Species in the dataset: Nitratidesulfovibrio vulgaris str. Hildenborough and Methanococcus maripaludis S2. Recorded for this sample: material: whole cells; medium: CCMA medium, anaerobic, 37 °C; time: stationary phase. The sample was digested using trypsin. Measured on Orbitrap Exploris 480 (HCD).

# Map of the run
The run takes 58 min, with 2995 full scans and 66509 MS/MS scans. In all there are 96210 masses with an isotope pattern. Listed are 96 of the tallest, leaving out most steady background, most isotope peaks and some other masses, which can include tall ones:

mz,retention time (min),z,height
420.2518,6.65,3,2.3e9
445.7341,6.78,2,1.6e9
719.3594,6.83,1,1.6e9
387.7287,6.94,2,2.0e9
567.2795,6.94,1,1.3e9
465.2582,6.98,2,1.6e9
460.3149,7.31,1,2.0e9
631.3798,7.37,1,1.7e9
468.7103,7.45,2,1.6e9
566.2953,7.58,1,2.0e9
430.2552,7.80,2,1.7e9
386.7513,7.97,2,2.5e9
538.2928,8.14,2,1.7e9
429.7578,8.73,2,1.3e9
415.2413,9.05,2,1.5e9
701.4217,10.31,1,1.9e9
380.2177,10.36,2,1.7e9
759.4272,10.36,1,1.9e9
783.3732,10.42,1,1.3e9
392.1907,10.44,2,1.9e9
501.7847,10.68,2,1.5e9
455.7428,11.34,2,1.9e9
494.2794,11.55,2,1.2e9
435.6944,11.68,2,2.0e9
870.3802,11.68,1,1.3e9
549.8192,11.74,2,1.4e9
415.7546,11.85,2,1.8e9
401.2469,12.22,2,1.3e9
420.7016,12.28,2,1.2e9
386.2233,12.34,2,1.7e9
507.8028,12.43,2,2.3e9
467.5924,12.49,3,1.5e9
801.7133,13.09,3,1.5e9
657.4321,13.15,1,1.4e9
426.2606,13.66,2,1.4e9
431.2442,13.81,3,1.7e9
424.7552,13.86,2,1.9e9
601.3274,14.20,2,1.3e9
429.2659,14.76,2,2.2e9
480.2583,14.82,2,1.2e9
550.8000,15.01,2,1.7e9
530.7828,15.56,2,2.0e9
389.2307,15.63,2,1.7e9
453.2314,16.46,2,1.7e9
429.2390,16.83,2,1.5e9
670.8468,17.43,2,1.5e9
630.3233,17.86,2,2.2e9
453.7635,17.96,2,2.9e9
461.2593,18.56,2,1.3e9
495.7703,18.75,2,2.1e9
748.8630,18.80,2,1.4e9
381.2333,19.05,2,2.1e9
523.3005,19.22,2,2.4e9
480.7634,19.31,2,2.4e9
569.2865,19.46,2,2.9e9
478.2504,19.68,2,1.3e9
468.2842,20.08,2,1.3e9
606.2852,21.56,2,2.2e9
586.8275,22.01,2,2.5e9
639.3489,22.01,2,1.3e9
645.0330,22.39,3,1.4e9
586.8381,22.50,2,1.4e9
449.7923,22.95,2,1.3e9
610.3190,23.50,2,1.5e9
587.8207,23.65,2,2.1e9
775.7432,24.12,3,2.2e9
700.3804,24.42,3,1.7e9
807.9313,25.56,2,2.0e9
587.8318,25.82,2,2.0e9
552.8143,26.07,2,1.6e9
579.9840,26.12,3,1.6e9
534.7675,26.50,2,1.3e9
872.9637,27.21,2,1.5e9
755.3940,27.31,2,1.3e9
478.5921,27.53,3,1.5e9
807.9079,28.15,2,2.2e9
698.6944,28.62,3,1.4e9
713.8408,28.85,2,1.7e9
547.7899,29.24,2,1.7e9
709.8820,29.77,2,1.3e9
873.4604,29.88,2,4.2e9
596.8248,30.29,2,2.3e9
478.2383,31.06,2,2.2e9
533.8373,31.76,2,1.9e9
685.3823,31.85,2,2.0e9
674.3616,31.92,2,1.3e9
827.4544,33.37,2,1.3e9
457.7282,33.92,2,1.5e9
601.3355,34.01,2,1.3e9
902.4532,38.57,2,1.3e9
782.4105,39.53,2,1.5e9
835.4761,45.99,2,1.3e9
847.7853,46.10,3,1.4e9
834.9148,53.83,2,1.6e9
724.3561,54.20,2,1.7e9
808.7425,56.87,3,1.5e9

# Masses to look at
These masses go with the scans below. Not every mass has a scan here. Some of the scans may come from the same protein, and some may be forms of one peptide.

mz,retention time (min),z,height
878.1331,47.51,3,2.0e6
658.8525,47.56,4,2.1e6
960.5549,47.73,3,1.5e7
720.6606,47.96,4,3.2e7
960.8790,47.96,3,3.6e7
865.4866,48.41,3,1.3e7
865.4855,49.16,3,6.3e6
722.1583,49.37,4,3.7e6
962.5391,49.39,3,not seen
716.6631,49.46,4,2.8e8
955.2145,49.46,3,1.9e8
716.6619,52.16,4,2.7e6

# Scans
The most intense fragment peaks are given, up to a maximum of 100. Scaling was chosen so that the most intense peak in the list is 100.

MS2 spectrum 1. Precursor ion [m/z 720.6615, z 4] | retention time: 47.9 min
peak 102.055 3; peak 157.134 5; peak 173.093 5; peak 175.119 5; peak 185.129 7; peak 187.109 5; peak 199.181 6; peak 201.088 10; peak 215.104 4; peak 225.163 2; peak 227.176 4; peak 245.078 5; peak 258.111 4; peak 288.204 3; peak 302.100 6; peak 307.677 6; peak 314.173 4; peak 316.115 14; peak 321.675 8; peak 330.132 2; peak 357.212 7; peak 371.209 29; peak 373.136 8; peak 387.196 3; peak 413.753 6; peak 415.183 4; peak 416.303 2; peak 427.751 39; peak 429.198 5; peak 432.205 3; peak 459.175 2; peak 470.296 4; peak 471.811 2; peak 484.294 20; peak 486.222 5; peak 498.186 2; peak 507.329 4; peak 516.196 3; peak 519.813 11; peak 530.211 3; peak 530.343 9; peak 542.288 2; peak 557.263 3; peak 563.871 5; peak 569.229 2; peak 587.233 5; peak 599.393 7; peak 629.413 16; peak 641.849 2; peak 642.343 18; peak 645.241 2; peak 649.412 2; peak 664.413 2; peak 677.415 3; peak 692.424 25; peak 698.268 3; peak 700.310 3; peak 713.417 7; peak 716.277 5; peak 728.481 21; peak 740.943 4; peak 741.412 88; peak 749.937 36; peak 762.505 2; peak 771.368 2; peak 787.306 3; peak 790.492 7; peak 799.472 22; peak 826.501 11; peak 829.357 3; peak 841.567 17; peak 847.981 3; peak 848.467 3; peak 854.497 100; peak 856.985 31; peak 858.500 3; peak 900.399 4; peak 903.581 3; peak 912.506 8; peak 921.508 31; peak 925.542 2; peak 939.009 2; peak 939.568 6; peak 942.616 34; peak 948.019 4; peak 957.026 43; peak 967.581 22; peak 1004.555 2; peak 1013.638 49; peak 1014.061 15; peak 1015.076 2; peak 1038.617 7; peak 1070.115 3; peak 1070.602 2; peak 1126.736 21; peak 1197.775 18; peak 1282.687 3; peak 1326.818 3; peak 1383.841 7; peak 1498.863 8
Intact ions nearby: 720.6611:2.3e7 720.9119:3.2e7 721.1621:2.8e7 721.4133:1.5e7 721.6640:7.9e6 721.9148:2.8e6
Fragment assignments: 175.119 [y1 +R], 288.204 [y2 +L], 416.303 [y3 +K], 530.343 [y4 +N], 629.413 [y5 +V], 728.481 [y6 +V], 841.567 [y7 +L], 942.616 [y8 +T], 471.811 [y8²⁺], 507.329 [y9²⁺ +A], 1126.736 [y10 +L], 563.871 [y10²⁺], 1197.775 [y11 +A], 599.393 [y11²⁺], 1326.818 [y12 +E], 1383.841 [y13 +G], 692.424 [y13²⁺], 1498.863 [y14 +D], 749.937 [y14²⁺], 799.472 [y15²⁺ +V], 856.985 [y16²⁺ +D], 921.508 [y17²⁺ +E], 957.026 [y18²⁺ +A], 1070.115 [y20²⁺ +II], 432.205 [b3 +M[+15.9949]QR], 642.343 [b5 +PL], 321.675 [b5²⁺], 741.412 [b6 +V], 371.209 [b6²⁺], 854.497 [b7 +I], 427.751 [b7²⁺], 967.581 [b8 +I], 484.294 [b8²⁺], 1038.617 [b9 +A], 519.813 [b9²⁺], 1282.687 [b11 +ED], 641.849 [b11²⁺], 847.981 [y16-H2O²⁺], 848.467 [y16-NH3²⁺], 912.506 [y17-H2O²⁺], 948.019 [y18-H2O²⁺], 1004.555 [y19-H2O²⁺], 677.415 [b6-CH4SO], 790.492 [b7-CH4SO], 903.581 [b8-CH4SO], 713.417 [a6], 826.501 [a7], 157.134 [internal-IA-CO], 173.093 [internal-AT], 185.129 [internal-IA], 187.109 [internal-DV-CO], 199.181 [internal-II-CO], 201.088 [internal-AE], 215.104 [internal-DV], 227.176 [internal-II], 245.078 [internal-ED], 258.111 [internal-GEA], 302.100 [internal-DGE], 314.173 [internal-IAE], 316.115 [internal-AED], 330.132 [internal-DVD], 357.212 [internal-ALAT], 373.136 [internal-DGEA], 415.183 [internal-AEDV], 429.198 [internal-IAED], 459.175 [internal-EDVD], 102.055 [imm. E]
ID: M[+15.9949]QRPLVIIAEDVDGEALATLVVNKLR
Estimated confidence: 99%
Lower-ranked matches: none

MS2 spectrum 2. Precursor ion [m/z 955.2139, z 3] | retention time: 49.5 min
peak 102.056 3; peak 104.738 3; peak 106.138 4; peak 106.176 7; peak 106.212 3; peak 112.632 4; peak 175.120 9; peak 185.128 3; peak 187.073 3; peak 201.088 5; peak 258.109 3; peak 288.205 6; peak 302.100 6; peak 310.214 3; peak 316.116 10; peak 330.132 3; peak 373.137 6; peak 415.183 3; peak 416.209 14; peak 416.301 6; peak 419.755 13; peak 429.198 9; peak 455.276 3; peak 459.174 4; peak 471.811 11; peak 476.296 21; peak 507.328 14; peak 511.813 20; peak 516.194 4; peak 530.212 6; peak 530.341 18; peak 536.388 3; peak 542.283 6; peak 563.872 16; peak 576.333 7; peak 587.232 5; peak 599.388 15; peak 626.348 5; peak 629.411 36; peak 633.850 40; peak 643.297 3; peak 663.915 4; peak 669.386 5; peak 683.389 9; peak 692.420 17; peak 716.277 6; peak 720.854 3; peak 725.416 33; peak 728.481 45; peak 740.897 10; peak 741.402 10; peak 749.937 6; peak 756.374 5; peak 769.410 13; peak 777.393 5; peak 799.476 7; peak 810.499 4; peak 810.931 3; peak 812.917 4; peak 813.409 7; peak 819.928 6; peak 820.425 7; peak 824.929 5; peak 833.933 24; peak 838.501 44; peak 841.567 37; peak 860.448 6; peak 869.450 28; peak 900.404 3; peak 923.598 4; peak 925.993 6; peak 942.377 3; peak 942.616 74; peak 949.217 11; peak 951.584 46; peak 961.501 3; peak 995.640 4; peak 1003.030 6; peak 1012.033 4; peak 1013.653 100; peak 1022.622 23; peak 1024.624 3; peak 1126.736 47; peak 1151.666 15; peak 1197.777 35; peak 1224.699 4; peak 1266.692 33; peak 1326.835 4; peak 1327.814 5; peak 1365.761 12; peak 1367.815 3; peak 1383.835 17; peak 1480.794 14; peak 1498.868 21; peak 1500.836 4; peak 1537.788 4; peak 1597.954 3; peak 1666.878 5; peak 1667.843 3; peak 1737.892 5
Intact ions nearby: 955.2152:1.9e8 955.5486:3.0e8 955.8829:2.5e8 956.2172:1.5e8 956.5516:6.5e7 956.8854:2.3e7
Against scan 1, the neutral mass is about 16.00 Da lighter. The peaks in common include that scan's y10²⁺, y11, y11²⁺, y13, y13²⁺, y14, y14²⁺ and y15²⁺. Moved by the same mass, divided by the ion's charge: scan 1's b3 to 416.209, b5 to 626.348, b6 to 725.416, b7 to 838.501, b7²⁺ to 419.755.
Fragment assignments: 175.120 [y1 +R], 288.205 [y2 +L], 416.301 [y3 +K], 530.341 [y4 +N], 629.411 [y5 +V], 728.481 [y6 +V], 841.567 [y7 +L], 942.616 [y8 +T], 471.811 [y8²⁺], 1013.653 [y9 +A], 507.328 [y9²⁺], 1126.736 [y10 +L], 563.872 [y10²⁺], 1197.777 [y11 +A], 599.388 [y11²⁺], 663.915 [y12²⁺ +E], 1383.835 [y13 +G], 692.420 [y13²⁺], 1498.868 [y14 +D], 749.937 [y14²⁺], 799.476 [y15²⁺ +V], 416.209 [b3 +MQR], 626.348 [b5 +PL], 725.416 [b6 +V], 838.501 [b7 +I], 419.755 [b7²⁺], 951.584 [b8 +I], 476.296 [b8²⁺], 1022.622 [b9 +A], 511.813 [b9²⁺], 1151.666 [b10 +E], 576.333 [b10²⁺], 1266.692 [b11 +D], 633.850 [b11²⁺], 1365.761 [b12 +V], 683.389 [b12²⁺], 1480.794 [b13 +D], 740.897 [b13²⁺], 769.410 [b14²⁺ +G], 833.933 [b15²⁺ +E], 1737.892 [b16 +A], 869.450 [b16²⁺], 925.993 [b17²⁺ +L], 961.501 [b18²⁺ +A], 1012.033 [b19²⁺ +T], 995.640 [y9-H2O], 824.929 [b15-H2O²⁺], 860.448 [b16-H2O²⁺], 1003.030 [b19-H2O²⁺], 949.217 [precursor-H2O³⁺], 185.128 [internal-IA], 187.073 [internal-GE], 201.088 [internal-AE], 258.109 [internal-GEA], 302.100 [internal-DGE], 310.214 [internal-PLV], 316.116 [internal-AED], 330.132 [internal-DVD], 373.137 [internal-DGEA], 415.183 [internal-AEDV], 429.198 [internal-IAED], 459.174 [internal-EDVD], 102.056 [imm. E], 741.402 [b13²⁺ M+1]
ID: MQRPLVIIAEDVDGEALATLVVNKLR
Estimated confidence: 99%
Lower-ranked matches: none

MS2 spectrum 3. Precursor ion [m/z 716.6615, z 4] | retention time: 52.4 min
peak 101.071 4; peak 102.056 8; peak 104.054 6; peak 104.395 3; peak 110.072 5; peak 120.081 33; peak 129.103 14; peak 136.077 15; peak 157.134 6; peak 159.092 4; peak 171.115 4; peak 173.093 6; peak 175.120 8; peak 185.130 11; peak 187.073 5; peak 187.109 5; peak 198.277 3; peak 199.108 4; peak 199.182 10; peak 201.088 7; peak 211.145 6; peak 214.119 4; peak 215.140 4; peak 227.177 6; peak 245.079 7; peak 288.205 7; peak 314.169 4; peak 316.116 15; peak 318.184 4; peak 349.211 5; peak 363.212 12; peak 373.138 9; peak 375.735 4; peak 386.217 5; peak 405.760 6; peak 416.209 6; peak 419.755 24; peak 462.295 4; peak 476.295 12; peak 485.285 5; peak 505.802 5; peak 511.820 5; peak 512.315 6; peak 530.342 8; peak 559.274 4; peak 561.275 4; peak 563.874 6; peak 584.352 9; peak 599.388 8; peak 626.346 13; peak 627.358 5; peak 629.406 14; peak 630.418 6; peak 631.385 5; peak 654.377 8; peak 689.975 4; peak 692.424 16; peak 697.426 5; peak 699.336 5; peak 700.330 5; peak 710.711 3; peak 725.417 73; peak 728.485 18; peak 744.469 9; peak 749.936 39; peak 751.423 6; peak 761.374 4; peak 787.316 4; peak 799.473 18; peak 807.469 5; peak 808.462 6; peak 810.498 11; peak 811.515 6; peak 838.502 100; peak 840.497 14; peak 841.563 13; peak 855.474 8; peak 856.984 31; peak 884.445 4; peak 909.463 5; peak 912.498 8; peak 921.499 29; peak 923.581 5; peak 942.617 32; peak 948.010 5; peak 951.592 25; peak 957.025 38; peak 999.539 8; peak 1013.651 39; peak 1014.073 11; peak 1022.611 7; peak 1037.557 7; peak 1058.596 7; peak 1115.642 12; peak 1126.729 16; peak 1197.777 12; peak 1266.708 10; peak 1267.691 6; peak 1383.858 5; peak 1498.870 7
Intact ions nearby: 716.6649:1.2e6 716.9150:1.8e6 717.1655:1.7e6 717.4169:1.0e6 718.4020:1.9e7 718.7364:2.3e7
The same neutral mass as scan 2, at another charge, but 3 min later. Recurring here: that scan's y10²⁺, y11, y11²⁺, y13, y13²⁺, y14, y14²⁺ and y15²⁺.
Fragment assignments: 175.120 [y1 +R], 288.205 [y2 +L], 530.342 [y4 +NK], 629.406 [y5 +V], 728.485 [y6 +V], 841.563 [y7 +L], 942.617 [y8 +T], 1013.651 [y9 +A], 1126.729 [y10 +L], 563.874 [y10²⁺], 1197.777 [y11 +A], 599.388 [y11²⁺], 1383.858 [y13 +GE], 692.424 [y13²⁺], 1498.870 [y14 +D], 749.936 [y14²⁺], 799.473 [y15²⁺ +V], 856.984 [y16²⁺ +D], 921.499 [y17²⁺ +E], 957.025 [y18²⁺ +A], 416.209 [b3 +MQR], 626.346 [b5 +PL], 725.417 [b6 +V], 363.212 [b6²⁺], 838.502 [b7 +I], 419.755 [b7²⁺], 951.592 [b8 +I], 476.295 [b8²⁺], 1022.611 [b9 +A], 511.820 [b9²⁺], 1266.708 [b11 +ED], 912.498 [y17-H2O²⁺], 948.010 [y18-H2O²⁺], 697.426 [a6], 157.134 [internal-IA-CO], 173.093 [internal-AT], 185.130 [internal-IA], 187.073 [internal-GE], 199.182 [internal-II-CO], 201.088 [internal-AE], 211.145 [internal-PL], 214.119 [internal-VN], 215.140 [internal-TL], 227.177 [internal-II], 245.079 [internal-ED], 316.116 [internal-AED], 373.138 [internal-DGEA], 101.071 [imm. Q], 102.056 [imm. E], 104.054 [imm. M]
ID: MQRPLVIIAEDVDGEALATLVVNKLR
Estimated confidence: 99%
Lower-ranked matches: none

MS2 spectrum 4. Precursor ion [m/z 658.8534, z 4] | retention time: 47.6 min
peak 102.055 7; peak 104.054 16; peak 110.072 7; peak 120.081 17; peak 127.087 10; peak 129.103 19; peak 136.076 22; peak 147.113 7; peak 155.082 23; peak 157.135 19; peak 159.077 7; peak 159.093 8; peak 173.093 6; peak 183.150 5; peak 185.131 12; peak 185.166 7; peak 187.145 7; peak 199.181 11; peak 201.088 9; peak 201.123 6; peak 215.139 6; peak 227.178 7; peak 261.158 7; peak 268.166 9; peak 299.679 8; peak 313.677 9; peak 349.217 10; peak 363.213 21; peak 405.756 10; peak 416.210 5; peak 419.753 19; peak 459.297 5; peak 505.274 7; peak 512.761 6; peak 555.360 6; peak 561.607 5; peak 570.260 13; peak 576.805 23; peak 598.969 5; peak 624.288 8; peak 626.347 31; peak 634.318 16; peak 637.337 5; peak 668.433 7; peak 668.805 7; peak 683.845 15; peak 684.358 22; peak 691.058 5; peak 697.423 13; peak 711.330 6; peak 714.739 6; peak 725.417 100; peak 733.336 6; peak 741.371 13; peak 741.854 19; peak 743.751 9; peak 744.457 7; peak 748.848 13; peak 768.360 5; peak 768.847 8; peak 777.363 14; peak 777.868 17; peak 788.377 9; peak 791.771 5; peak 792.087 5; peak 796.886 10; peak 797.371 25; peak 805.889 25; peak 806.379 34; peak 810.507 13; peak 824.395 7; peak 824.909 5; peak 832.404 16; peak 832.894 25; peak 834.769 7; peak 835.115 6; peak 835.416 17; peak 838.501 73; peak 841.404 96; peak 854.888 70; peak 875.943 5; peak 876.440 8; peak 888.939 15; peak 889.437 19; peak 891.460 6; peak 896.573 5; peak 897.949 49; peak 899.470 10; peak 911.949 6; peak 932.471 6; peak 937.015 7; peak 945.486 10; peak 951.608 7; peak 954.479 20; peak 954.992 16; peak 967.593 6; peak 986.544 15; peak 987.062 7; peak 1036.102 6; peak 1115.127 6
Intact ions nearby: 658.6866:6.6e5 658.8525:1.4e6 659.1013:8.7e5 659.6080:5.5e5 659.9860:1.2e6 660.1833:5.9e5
Against scan 3, this peptide measures about 231.23 Da lighter. The peaks in common include that scan's b3, b5, b6, b6²⁺, b7 and b7²⁺. Shifted by that mass, divided by the ion's charge: scan 3's y13²⁺ to 576.805 (y11²⁺ here), y14²⁺ to 634.318 (y12²⁺ here), y15²⁺ to 683.845 (y13²⁺ here), y16²⁺ to 741.371 (y14²⁺ here), y17²⁺ to 805.889 (y15²⁺ here).
Fragment assignments: 147.113 [y1 +K], 261.158 [y2 +N], 459.297 [y4 +VV], 744.457 [y7 +ATL], 576.805 [y11²⁺], 634.318 [y12²⁺ +D], 683.845 [y13²⁺ +V], 741.371 [y14²⁺ +D], 805.889 [y15²⁺ +E], 841.404 [y16²⁺ +A], 897.949 [y17²⁺ +I], 954.479 [y18²⁺ +I], 791.771 [y22³⁺], 416.210 [b3 +MQR], 626.347 [b5 +PL], 313.677 [b5²⁺], 725.417 [b6 +V], 363.213 [b6²⁺], 838.501 [b7 +I], 419.753 [b7²⁺], 129.103 [y1-H2O], 555.360 [y5-NH3], 796.886 [y15-H2O²⁺], 797.371 [y15-NH3²⁺], 832.404 [y16-H2O²⁺], 832.894 [y16-NH3²⁺], 888.939 [y17-H2O²⁺], 889.437 [y17-NH3²⁺], 945.486 [y18-H2O²⁺], 697.423 [a6], 810.507 [a7], 155.082 [internal-AT-H2O], 157.135 [internal-IA-CO], 173.093 [internal-AT], 185.131 [internal-IA], 187.145 [internal-TL-CO], 201.088 [internal-AE], 215.139 [internal-TL], 102.055 [imm. E], 104.054 [imm. M]
ID: MQRPLVIIAEDVDGEALATLVVNK + a potassium ion in place of a proton (+37.956 Da) (site open)
Estimated confidence: 90%
Lower-ranked matches: none

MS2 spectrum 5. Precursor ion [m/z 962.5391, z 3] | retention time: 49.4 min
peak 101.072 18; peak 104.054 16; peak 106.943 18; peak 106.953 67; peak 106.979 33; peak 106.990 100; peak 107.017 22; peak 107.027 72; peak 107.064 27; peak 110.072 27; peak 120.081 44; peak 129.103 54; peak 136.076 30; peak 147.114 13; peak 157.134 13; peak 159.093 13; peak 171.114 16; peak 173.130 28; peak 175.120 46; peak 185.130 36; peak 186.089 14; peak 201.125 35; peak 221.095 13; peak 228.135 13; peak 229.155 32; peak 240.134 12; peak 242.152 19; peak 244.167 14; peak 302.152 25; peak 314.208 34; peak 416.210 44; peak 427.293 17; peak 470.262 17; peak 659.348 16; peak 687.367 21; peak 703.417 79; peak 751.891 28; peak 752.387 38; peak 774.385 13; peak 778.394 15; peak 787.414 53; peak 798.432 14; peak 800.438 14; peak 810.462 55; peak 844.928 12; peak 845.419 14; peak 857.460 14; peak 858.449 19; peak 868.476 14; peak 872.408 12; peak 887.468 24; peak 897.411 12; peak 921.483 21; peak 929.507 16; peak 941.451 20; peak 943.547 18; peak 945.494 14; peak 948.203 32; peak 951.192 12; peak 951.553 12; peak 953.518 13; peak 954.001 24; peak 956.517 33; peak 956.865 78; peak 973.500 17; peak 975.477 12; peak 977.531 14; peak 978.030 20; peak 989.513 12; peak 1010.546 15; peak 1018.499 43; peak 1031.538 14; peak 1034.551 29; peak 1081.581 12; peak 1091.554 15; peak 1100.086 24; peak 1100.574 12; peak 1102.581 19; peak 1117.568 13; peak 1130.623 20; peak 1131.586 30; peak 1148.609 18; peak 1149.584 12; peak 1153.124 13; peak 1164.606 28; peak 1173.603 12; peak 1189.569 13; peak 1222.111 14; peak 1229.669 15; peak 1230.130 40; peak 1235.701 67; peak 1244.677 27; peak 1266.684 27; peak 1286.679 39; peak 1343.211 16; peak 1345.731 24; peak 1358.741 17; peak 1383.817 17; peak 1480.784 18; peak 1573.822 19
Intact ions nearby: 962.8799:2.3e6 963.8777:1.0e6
Fragment assignments: -
ID: no peptide assigned

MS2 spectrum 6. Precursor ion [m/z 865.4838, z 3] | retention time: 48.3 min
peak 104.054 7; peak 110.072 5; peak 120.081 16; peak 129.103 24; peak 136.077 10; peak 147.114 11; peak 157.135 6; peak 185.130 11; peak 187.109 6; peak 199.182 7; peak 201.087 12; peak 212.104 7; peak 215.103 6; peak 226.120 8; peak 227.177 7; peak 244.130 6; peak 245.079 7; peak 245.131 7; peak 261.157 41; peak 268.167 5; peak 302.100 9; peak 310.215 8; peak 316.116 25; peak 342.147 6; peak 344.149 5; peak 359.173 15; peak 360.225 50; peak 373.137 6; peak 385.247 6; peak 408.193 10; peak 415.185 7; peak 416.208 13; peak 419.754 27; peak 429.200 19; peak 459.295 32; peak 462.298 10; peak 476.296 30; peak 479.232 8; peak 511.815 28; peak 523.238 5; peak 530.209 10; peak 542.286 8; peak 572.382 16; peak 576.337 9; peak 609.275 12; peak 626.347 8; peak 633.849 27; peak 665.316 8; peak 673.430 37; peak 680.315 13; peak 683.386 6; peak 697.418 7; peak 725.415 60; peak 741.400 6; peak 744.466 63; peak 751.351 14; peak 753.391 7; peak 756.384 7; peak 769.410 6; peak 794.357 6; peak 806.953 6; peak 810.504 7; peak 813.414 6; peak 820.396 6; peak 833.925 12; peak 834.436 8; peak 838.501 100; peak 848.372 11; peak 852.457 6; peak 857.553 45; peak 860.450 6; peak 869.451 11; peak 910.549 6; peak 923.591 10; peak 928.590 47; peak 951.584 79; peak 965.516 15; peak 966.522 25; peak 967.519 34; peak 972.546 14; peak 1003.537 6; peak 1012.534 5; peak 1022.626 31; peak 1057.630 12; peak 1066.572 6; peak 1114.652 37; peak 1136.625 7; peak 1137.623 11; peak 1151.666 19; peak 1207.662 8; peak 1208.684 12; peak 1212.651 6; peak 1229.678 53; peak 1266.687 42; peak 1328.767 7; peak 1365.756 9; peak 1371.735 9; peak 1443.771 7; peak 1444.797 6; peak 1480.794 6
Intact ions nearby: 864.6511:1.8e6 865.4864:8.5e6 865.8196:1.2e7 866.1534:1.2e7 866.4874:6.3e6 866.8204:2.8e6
Relative to scan 4, this peptide measures about 37.95 Da lighter. The peaks in common include that scan's b5, b6, b7, b7²⁺, y1, y2, y4 and y7.
Fragment assignments: 147.114 [y1 +K], 261.157 [y2 +N], 360.225 [y3 +V], 459.295 [y4 +V], 572.382 [y5 +L], 673.430 [y6 +T], 744.466 [y7 +A], 857.553 [y8 +L], 928.590 [y9 +A], 1057.630 [y10 +E], 1114.652 [y11 +G], 1229.678 [y12 +D], 1443.771 [y14 +DV], 416.208 [b3 +MQR], 626.347 [b5 +PL], 725.415 [b6 +V], 838.501 [b7 +I], 419.754 [b7²⁺], 951.584 [b8 +I], 476.296 [b8²⁺], 1022.626 [b9 +A], 511.815 [b9²⁺], 1151.666 [b10 +E], 576.337 [b10²⁺], 1266.687 [b11 +D], 633.849 [b11²⁺], 1365.756 [b12 +V], 683.386 [b12²⁺], 1480.794 [b13 +D], 769.410 [b14²⁺ +G], 833.925 [b15²⁺ +E], 869.451 [b16²⁺ +A], 129.103 [y1-H2O], 244.130 [y2-NH3], 1212.651 [y12-NH3], 860.450 [b16-H2O²⁺], 697.418 [a6], 810.504 [a7], 923.591 [a8], 157.135 [internal-IA-CO], 185.130 [internal-IA], 187.109 [internal-DV-CO], 199.182 [internal-II-CO], 201.087 [internal-AE], 215.103 [internal-DV], 227.177 [internal-II], 245.079 [internal-ED], 302.100 [internal-DGE], 310.215 [internal-PLV], 316.116 [internal-AED], 344.149 [internal-EDV], 373.137 [internal-DGEA], 385.247 [internal-ATLV], 415.185 [internal-AEDV], 429.200 [internal-IAED], 104.054 [imm. M]
ID: MQRPLVIIAEDVDGEALATLVVNK
Estimated confidence: 99%
Lower-ranked matches: none

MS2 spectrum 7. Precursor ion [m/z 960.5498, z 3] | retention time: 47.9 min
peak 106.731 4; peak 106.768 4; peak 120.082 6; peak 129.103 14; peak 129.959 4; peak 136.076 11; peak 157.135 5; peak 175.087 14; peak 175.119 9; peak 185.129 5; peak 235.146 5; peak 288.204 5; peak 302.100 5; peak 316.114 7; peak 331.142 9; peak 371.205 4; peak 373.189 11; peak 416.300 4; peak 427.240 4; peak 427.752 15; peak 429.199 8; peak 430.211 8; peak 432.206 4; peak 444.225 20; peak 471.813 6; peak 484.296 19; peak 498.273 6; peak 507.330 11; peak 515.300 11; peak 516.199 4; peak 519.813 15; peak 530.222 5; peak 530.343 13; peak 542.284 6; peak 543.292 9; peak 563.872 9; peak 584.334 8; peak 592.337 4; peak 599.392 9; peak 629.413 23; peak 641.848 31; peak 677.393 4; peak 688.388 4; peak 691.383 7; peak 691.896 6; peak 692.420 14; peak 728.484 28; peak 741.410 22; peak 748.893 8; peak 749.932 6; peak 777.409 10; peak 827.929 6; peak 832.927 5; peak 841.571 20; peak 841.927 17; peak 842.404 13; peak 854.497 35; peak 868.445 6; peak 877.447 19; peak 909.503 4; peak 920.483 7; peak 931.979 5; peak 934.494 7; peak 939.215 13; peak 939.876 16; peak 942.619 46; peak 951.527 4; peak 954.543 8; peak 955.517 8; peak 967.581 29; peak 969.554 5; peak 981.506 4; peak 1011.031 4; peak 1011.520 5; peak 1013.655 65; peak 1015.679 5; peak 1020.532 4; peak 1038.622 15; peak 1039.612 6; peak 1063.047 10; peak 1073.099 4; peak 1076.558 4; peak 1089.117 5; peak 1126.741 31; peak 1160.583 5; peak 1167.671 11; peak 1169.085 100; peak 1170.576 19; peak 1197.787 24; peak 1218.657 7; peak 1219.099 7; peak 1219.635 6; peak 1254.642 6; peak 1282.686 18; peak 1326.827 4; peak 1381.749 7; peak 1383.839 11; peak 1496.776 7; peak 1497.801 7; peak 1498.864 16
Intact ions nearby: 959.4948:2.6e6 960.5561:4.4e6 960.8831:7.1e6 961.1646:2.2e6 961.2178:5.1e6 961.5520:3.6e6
The same neutral mass as scan 1, at another charge and at about the same time. Recurring here: that scan's y10²⁺, y11, y11²⁺, y12, y13, y13²⁺, y14 and y14²⁺.
Fragment assignments: 175.119 [y1 +R], 288.204 [y2 +L], 416.300 [y3 +K], 530.343 [y4 +N], 629.413 [y5 +V], 728.484 [y6 +V], 841.571 [y7 +L], 942.619 [y8 +T], 471.813 [y8²⁺], 1013.655 [y9 +A], 507.330 [y9²⁺], 1126.741 [y10 +L], 563.872 [y10²⁺], 1197.787 [y11 +A], 599.392 [y11²⁺], 1326.827 [y12 +E], 1383.839 [y13 +G], 692.420 [y13²⁺], 1498.864 [y14 +D], 749.932 [y14²⁺], 432.206 [b3 +M[+15.9949]QR], 741.410 [b6 +PLV], 371.205 [b6²⁺], 854.497 [b7 +I], 427.752 [b7²⁺], 967.581 [b8 +I], 484.296 [b8²⁺], 1038.622 [b9 +A], 519.813 [b9²⁺], 1167.671 [b10 +E], 584.334 [b10²⁺], 1282.686 [b11 +D], 641.848 [b11²⁺], 1381.749 [b12 +V], 691.383 [b12²⁺], 1496.776 [b13 +D], 748.893 [b13²⁺], 777.409 [b14²⁺ +G], 841.927 [b15²⁺ +E], 877.447 [b16²⁺ +A], 1076.558 [b20²⁺], 832.927 [b15-H2O²⁺], 868.445 [b16-H2O²⁺], 1011.031 [b19-H2O²⁺], 1011.520 [b19-NH3²⁺], 939.215 [precursor-CH4SO³⁺], 954.543 [precursor-H2O³⁺], 157.135 [internal-IA-CO], 185.129 [internal-IA], 302.100 [internal-DGE], 316.114 [internal-AED], 429.199 [internal-IAED]
ID: M[+15.9949]QRPLVIIAEDVDGEALATLVVNKLR
Estimated confidence: 99%
Lower-ranked matches: none

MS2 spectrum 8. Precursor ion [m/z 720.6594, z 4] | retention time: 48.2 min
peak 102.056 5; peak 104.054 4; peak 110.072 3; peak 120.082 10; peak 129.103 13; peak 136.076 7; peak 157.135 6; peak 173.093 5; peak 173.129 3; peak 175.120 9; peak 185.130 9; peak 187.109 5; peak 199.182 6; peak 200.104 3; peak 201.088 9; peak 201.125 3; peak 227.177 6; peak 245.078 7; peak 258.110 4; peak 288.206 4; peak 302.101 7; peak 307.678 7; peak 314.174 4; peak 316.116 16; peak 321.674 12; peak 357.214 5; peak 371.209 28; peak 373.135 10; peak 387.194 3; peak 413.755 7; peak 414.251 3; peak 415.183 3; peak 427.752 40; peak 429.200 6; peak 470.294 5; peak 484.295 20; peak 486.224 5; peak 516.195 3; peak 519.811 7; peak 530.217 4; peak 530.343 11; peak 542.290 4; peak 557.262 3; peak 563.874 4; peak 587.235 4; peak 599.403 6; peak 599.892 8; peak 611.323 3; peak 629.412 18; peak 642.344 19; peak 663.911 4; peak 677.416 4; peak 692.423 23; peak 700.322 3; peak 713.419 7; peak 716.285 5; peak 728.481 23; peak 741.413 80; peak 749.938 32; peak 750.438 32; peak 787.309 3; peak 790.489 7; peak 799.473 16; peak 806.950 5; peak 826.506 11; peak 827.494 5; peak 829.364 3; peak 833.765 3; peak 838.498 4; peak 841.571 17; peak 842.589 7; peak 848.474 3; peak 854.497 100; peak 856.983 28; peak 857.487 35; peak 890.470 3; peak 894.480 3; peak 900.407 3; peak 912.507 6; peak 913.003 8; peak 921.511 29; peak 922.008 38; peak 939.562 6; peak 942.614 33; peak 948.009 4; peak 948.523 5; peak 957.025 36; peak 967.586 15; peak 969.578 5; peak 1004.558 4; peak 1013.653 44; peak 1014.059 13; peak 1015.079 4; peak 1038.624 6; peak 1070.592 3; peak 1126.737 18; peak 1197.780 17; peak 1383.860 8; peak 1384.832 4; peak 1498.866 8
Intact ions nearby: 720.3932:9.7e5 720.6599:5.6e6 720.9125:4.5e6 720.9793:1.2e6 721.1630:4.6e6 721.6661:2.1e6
The same precursor as scan 1 and at about the same time. Recurring here: that scan's y11, y13²⁺, y14, y14²⁺, y15²⁺, y16²⁺, y17²⁺ and y18²⁺.
Fragment assignments: 175.120 [y1 +R], 288.206 [y2 +L], 530.343 [y4 +NK], 629.412 [y5 +V], 728.481 [y6 +V], 841.571 [y7 +L], 942.614 [y8 +T], 1013.653 [y9 +A], 1126.737 [y10 +L], 563.874 [y10²⁺], 1197.780 [y11 +A], 663.911 [y12²⁺ +E], 692.423 [y13²⁺ +G], 1498.866 [y14 +D], 749.938 [y14²⁺], 799.473 [y15²⁺ +V], 856.983 [y16²⁺ +D], 921.511 [y17²⁺ +E], 957.025 [y18²⁺ +A], 642.344 [b5], 321.674 [b5²⁺], 741.413 [b6 +V], 371.209 [b6²⁺], 854.497 [b7 +I], 427.752 [b7²⁺], 967.586 [b8 +I], 484.295 [b8²⁺], 1038.624 [b9 +A], 519.811 [b9²⁺], 848.474 [y16-NH3²⁺], 912.507 [y17-H2O²⁺], 913.003 [y17-NH3²⁺], 948.523 [y18-NH3²⁺], 1004.558 [y19-H2O²⁺], 415.183 [b3-NH3], 677.416 [b6-CH4SO], 713.419 [a6], 826.506 [a7], 157.135 [internal-IA-CO], 173.093 [internal-AT], 185.130 [internal-IA], 199.182 [internal-II-CO], 201.088 [internal-AE], 227.177 [internal-II], 245.078 [internal-ED], 258.110 [internal-GEA], 302.101 [internal-DGE], 314.174 [internal-IAE], 316.116 [internal-AED], 357.214 [internal-ALAT], 373.135 [internal-DGEA], 429.200 [internal-IAED], 102.056 [imm. E], 104.054 [imm. M], 750.438 [y14²⁺ M+1], 857.487 [y16²⁺ M+1], 922.008 [y17²⁺ M+1]
ID: M[+15.9949]QRPLVIIAEDVDGEALATLVVNKLR
Estimated confidence: 99%
Lower-ranked matches: none

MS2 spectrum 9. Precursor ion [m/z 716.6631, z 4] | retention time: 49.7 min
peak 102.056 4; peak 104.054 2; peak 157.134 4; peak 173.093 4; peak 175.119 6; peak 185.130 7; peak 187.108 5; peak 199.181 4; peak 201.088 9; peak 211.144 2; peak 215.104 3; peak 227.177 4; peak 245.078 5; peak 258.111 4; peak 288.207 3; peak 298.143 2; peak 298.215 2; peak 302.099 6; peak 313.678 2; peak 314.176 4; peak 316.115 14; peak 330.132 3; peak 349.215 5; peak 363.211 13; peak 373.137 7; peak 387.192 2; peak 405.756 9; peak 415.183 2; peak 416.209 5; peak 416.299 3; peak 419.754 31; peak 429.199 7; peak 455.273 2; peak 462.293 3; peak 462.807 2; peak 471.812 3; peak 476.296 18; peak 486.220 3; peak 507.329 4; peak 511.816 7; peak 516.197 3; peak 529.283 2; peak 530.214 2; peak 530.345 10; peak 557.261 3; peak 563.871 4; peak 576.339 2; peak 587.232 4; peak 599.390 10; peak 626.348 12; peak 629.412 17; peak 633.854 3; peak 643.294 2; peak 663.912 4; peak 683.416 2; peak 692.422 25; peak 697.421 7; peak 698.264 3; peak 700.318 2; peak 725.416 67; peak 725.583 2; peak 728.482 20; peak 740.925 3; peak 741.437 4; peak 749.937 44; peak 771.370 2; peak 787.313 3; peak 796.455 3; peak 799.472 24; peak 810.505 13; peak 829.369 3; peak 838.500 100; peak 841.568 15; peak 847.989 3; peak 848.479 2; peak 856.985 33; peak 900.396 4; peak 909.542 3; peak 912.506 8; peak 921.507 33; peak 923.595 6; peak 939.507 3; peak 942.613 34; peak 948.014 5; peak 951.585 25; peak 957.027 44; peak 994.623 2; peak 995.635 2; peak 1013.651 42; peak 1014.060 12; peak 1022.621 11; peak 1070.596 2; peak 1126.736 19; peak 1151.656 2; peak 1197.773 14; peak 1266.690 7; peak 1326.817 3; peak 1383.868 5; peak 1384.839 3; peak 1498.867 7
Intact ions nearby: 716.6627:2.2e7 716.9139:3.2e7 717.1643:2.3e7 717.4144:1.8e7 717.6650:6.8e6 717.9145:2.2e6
The same neutral mass as scan 2, in a different charge state and at about the same time. Shared peaks include that scan's y10²⁺, y11, y11²⁺, y12²⁺, y13²⁺, y14, y14²⁺ and y15²⁺.
Fragment assignments: 175.119 [y1 +R], 288.207 [y2 +L], 416.299 [y3 +K], 530.345 [y4 +N], 629.412 [y5 +V], 728.482 [y6 +V], 841.568 [y7 +L], 942.613 [y8 +T], 471.812 [y8²⁺], 1013.651 [y9 +A], 507.329 [y9²⁺], 1126.736 [y10 +L], 563.871 [y10²⁺], 1197.773 [y11 +A], 599.390 [y11²⁺], 1326.817 [y12 +E], 663.912 [y12²⁺], 692.422 [y13²⁺ +G], 1498.867 [y14 +D], 749.937 [y14²⁺], 799.472 [y15²⁺ +V], 856.985 [y16²⁺ +D], 921.507 [y17²⁺ +E], 957.027 [y18²⁺ +A], 416.209 [b3 +MQR], 626.348 [b5 +PL], 313.678 [b5²⁺], 725.416 [b6 +V], 363.211 [b6²⁺], 838.500 [b7 +I], 419.754 [b7²⁺], 951.585 [b8 +I], 476.296 [b8²⁺], 1022.621 [b9 +A], 511.816 [b9²⁺], 1151.656 [b10 +E], 576.339 [b10²⁺], 1266.690 [b11 +D], 633.854 [b11²⁺], 462.807 [y8-H2O²⁺], 995.635 [y9-H2O], 683.416 [y13-H2O²⁺], 740.925 [y14-H2O²⁺], 848.479 [y16-NH3²⁺], 912.506 [y17-H2O²⁺], 948.014 [y18-H2O²⁺], 697.421 [a6], 810.505 [a7], 923.595 [a8], 994.623 [a9], 157.134 [internal-IA-CO], 173.093 [internal-AT], 185.130 [internal-IA], 187.108 [internal-DV-CO], 199.181 [internal-II-CO], 201.088 [internal-AE], 211.144 [internal-PL], 215.104 [internal-DV], 227.177 [internal-II], 245.078 [internal-ED], 258.111 [internal-GEA], 298.215 [internal-IIA], 302.099 [internal-DGE], 316.115 [internal-AED], 330.132 [internal-DVD], 373.137 [internal-DGEA], 415.183 [internal-AEDV], 429.199 [internal-IAED], 102.056 [imm. E], 104.054 [imm. M]
ID: MQRPLVIIAEDVDGEALATLVVNKLR
Estimated confidence: 99%
Lower-ranked matches: none

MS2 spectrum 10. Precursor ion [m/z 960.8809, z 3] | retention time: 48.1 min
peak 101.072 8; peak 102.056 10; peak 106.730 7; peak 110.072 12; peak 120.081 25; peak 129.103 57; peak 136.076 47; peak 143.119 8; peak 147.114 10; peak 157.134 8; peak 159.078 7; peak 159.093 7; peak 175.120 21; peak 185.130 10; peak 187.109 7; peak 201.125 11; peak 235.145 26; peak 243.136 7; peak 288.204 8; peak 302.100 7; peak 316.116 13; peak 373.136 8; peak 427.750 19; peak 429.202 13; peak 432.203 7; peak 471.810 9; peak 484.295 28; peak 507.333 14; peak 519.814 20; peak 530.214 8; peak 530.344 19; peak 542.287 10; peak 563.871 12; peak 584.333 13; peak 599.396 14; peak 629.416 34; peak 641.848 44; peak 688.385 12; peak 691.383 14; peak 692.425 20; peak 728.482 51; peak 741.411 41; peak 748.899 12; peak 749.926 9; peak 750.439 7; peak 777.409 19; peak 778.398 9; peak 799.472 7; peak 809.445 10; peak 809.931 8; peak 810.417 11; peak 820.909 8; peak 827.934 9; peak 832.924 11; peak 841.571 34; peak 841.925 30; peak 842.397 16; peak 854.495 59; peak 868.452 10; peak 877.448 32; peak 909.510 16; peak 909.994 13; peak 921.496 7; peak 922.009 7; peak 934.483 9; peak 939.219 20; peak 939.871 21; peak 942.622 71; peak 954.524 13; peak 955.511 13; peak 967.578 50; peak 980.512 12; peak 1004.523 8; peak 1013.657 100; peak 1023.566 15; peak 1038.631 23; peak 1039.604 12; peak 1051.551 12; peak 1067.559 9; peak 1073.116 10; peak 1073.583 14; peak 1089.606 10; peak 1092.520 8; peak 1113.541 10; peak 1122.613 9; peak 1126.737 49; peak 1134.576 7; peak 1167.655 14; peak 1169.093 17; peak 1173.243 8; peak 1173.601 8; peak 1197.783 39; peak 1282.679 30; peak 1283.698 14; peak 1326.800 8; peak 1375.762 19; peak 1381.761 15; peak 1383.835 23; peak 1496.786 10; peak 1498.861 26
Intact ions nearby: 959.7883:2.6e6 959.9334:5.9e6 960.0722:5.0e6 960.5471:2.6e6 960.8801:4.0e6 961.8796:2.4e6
Fragment assignments: 175.120 [y1 +R], 288.204 [y2 +L], 530.344 [y4 +NK], 629.416 [y5 +V], 728.482 [y6 +V], 841.571 [y7 +L], 942.622 [y8 +T], 471.810 [y8²⁺], 1013.657 [y9 +A], 507.333 [y9²⁺], 1126.737 [y10 +L], 563.871 [y10²⁺], 1197.783 [y11 +A], 599.396 [y11²⁺], 1326.800 [y12 +E], 1383.835 [y13 +G], 692.425 [y13²⁺], 1498.861 [y14 +D], 749.926 [y14²⁺], 799.472 [y15²⁺ +V], 921.496 [y17²⁺ +ED], 432.203 [b3 +M[+15.9949]QR], 741.411 [b6 +PLV], 854.495 [b7 +I], 427.750 [b7²⁺], 967.578 [b8 +I], 484.295 [b8²⁺], 1038.631 [b9 +A], 519.814 [b9²⁺], 1167.655 [b10 +E], 584.333 [b10²⁺], 1282.679 [b11 +D], 641.848 [b11²⁺], 1381.761 [b12 +V], 691.383 [b12²⁺], 1496.786 [b13 +D], 748.899 [b13²⁺], 777.409 [b14²⁺ +G], 841.925 [b15²⁺ +E], 877.448 [b16²⁺ +A], 832.924 [b15-H2O²⁺], 868.452 [b16-H2O²⁺], 1067.559 [b20-H2O²⁺], 954.524 [precursor-H2O³⁺], 157.134 [internal-IA-CO], 185.130 [internal-IA], 302.100 [internal-DGE], 316.116 [internal-AED], 373.136 [internal-DGEA], 429.202 [internal-IAED], 101.072 [imm. Q], 102.056 [imm. E]
ID: M[+15.9949]QRPLVIIAEDVDGEALATLVVNKLR isolated at M+1
Estimated confidence: 98%
Lower-ranked matches: none

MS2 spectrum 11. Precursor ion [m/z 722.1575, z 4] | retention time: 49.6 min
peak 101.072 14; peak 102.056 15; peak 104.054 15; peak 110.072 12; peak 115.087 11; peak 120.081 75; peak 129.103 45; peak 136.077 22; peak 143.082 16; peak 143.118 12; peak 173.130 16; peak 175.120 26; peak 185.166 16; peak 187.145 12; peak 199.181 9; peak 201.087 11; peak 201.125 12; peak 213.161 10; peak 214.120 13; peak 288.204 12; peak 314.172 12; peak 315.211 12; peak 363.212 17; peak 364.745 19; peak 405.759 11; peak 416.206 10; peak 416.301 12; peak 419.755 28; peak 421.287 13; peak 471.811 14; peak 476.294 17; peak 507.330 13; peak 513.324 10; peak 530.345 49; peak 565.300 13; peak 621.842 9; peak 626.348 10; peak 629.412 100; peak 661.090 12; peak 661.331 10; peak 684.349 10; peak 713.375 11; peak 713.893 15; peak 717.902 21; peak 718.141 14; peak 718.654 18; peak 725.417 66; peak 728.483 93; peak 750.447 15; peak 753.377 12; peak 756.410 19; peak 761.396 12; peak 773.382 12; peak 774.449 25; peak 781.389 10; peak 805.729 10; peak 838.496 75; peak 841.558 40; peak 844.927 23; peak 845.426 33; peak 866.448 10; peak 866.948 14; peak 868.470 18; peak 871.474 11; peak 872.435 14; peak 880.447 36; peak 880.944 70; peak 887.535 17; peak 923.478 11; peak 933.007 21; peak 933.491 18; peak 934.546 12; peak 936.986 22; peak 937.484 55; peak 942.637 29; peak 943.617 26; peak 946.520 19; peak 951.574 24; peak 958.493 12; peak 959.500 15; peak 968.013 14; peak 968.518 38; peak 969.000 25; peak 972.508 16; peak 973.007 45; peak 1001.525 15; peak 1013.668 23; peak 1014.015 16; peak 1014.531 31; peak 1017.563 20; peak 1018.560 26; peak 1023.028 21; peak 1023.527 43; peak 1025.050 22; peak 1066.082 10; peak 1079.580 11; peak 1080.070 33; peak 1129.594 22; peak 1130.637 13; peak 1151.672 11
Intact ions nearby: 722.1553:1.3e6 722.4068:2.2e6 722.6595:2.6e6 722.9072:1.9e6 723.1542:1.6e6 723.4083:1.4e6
Against scan 9, this peptide measures about 21.98 Da heavier. Shared peaks include scan 9's y2, y3, y4, y5, y6, y7, y8²⁺ and y9²⁺. Moved by the same mass, divided by the ion's charge: scan 9's y18²⁺ to 968.013.
Fragment assignments: 175.120 [y1 +R], 288.204 [y2 +L], 416.301 [y3 +K], 530.345 [y4 +N], 629.412 [y5 +V], 315.211 [y5²⁺], 728.483 [y6 +V], 364.745 [y6²⁺], 841.558 [y7 +L], 421.287 [y7²⁺], 471.811 [y8²⁺ +T], 507.330 [y9²⁺ +A], 968.013 [y18²⁺], 1130.637 [y21²⁺ +VII], 416.206 [b3 +MQR], 626.348 [b5 +PL], 725.417 [b6 +V], 363.212 [b6²⁺], 838.496 [b7 +I], 419.755 [b7²⁺], 476.294 [b8²⁺ +I], 1151.672 [b10 +AE], 844.927 [b15²⁺], 880.447 [b16²⁺ +A], 936.986 [b17²⁺ +L], 972.508 [b18²⁺ +A], 1023.028 [b19²⁺ +T], 1079.580 [b20²⁺ +L], 959.500 [y18-NH3²⁺], 1014.015 [b19-H2O²⁺], 717.902 [precursor-NH3⁴⁺], 185.166 [internal-LV-CO], 201.087 [internal-AE], 213.161 [internal-LV], 214.120 [internal-VN], 314.172 [internal-IAE], 101.072 [imm. Q], 102.056 [imm. E], 104.054 [imm. M], 845.426 [b15²⁺ M+1], 880.944 [b16²⁺ M+1], 1023.527 [b19²⁺ M+1]
ID: MQRPLVIIAEDVDGEALATLVVNKLR with a sodium ion in place of a proton (+21.982 Da) (unlocalised)
Estimated confidence: 90%
Lower-ranked matches: none

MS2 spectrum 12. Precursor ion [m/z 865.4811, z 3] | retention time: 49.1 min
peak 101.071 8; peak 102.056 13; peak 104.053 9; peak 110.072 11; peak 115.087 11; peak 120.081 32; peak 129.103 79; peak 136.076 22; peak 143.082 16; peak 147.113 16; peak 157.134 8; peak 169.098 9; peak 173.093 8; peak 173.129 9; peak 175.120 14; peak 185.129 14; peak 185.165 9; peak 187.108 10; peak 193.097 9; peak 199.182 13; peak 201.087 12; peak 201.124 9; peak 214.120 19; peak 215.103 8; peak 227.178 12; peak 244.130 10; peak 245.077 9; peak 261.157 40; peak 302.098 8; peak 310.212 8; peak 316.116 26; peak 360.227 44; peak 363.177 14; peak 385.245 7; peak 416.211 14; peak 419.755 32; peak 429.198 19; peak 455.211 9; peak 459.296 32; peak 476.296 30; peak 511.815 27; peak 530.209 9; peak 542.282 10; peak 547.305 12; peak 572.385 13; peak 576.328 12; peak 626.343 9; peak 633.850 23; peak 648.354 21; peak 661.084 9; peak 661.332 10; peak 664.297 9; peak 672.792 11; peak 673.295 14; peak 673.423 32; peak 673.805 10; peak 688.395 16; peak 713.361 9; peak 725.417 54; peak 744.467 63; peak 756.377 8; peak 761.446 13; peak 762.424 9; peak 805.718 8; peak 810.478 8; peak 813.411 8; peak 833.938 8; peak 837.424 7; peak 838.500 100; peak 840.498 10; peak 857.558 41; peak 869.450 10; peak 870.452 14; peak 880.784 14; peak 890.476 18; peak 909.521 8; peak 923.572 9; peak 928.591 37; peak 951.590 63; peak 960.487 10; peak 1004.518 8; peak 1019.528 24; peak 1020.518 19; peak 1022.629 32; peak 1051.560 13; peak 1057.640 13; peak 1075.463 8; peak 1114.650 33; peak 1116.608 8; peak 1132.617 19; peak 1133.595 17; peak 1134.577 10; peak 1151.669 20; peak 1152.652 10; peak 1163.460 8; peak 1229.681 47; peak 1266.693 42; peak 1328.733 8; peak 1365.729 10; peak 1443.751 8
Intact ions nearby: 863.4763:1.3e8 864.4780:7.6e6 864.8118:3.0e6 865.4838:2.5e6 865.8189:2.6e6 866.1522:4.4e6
The same precursor as scan 6. Recurring here: scan 6's y6, y7, y8, y9, y10, y11, y12 and y14.
Fragment assignments: 147.113 [y1 +K], 261.157 [y2 +N], 360.227 [y3 +V], 459.296 [y4 +V], 572.385 [y5 +L], 673.423 [y6 +T], 744.467 [y7 +A], 857.558 [y8 +L], 928.591 [y9 +A], 1057.640 [y10 +E], 1114.650 [y11 +G], 1229.681 [y12 +D], 1328.733 [y13 +V], 1443.751 [y14 +D], 416.211 [b3 +MQR], 626.343 [b5 +PL], 725.417 [b6 +V], 838.500 [b7 +I], 419.755 [b7²⁺], 951.590 [b8 +I], 476.296 [b8²⁺], 1022.629 [b9 +A], 511.815 [b9²⁺], 1151.669 [b10 +E], 576.328 [b10²⁺], 1266.693 [b11 +D], 633.850 [b11²⁺], 833.938 [b15²⁺], 869.450 [b16²⁺ +A], 129.103 [y1-H2O], 244.130 [y2-NH3], 870.452 [y17-NH3²⁺], 157.134 [internal-IA-CO], 173.093 [internal-AT], 185.129 [internal-IA], 187.108 [internal-DV-CO], 199.182 [internal-II-CO], 201.087 [internal-AE], 214.120 [internal-VN], 215.103 [internal-DV], 227.178 [internal-II], 245.077 [internal-ED], 302.098 [internal-DGE], 310.212 [internal-PLV], 316.116 [internal-AED], 385.245 [internal-ATLV], 429.198 [internal-IAED], 101.071 [imm. Q], 102.056 [imm. E], 104.053 [imm. M]
ID: MQRPLVIIAEDVDGEALATLVVNK
Estimated confidence: 99%
Lower-ranked matches: none
Likely interfering peptide: ANTDDMREAASLSVIEELTALGMR/3 at m/z 865.10, with 175.120 [y1], 547.305 [y5], 648.354 [y6], 890.476 [y8], 1019.528 [y9]

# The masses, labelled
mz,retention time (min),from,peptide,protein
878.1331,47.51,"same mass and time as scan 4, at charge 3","MQRPLVIIAEDVDGEALATLVVNK and a potassium ion in place of a proton (+37.956 Da), position not fixed by the fragments",groEL
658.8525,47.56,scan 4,"MQRPLVIIAEDVDGEALATLVVNK plus a potassium ion in place of a proton (+37.956 Da), site not determined",groEL
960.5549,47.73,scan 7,M[+15.9949]QRPLVIIAEDVDGEALATLVVNKLR,groEL
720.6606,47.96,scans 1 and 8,M[+15.9949]QRPLVIIAEDVDGEALATLVVNKLR,groEL
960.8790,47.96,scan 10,M[+15.9949]QRPLVIIAEDVDGEALATLVVNKLR isolated at M+1,groEL
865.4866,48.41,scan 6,MQRPLVIIAEDVDGEALATLVVNK,groEL
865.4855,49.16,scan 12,MQRPLVIIAEDVDGEALATLVVNK,groEL
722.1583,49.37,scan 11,MQRPLVIIAEDVDGEALATLVVNKLR + a sodium ion in place of a proton (+21.982 Da) (site open),groEL
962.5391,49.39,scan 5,no label,-
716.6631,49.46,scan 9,MQRPLVIIAEDVDGEALATLVVNKLR,groEL
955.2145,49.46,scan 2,MQRPLVIIAEDVDGEALATLVVNKLR,groEL
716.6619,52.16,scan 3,MQRPLVIIAEDVDGEALATLVVNKLR,groEL

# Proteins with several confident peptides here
- Scans 1, 2, 3, 4, 6, 7, 8, 9, 10, 11 and 12: 2 peptides of Chaperonin GroEL (groEL, Q72AL6, Nitratidesulfovibrio vulgaris). These scans cover residues 243-268 of its 547 residues.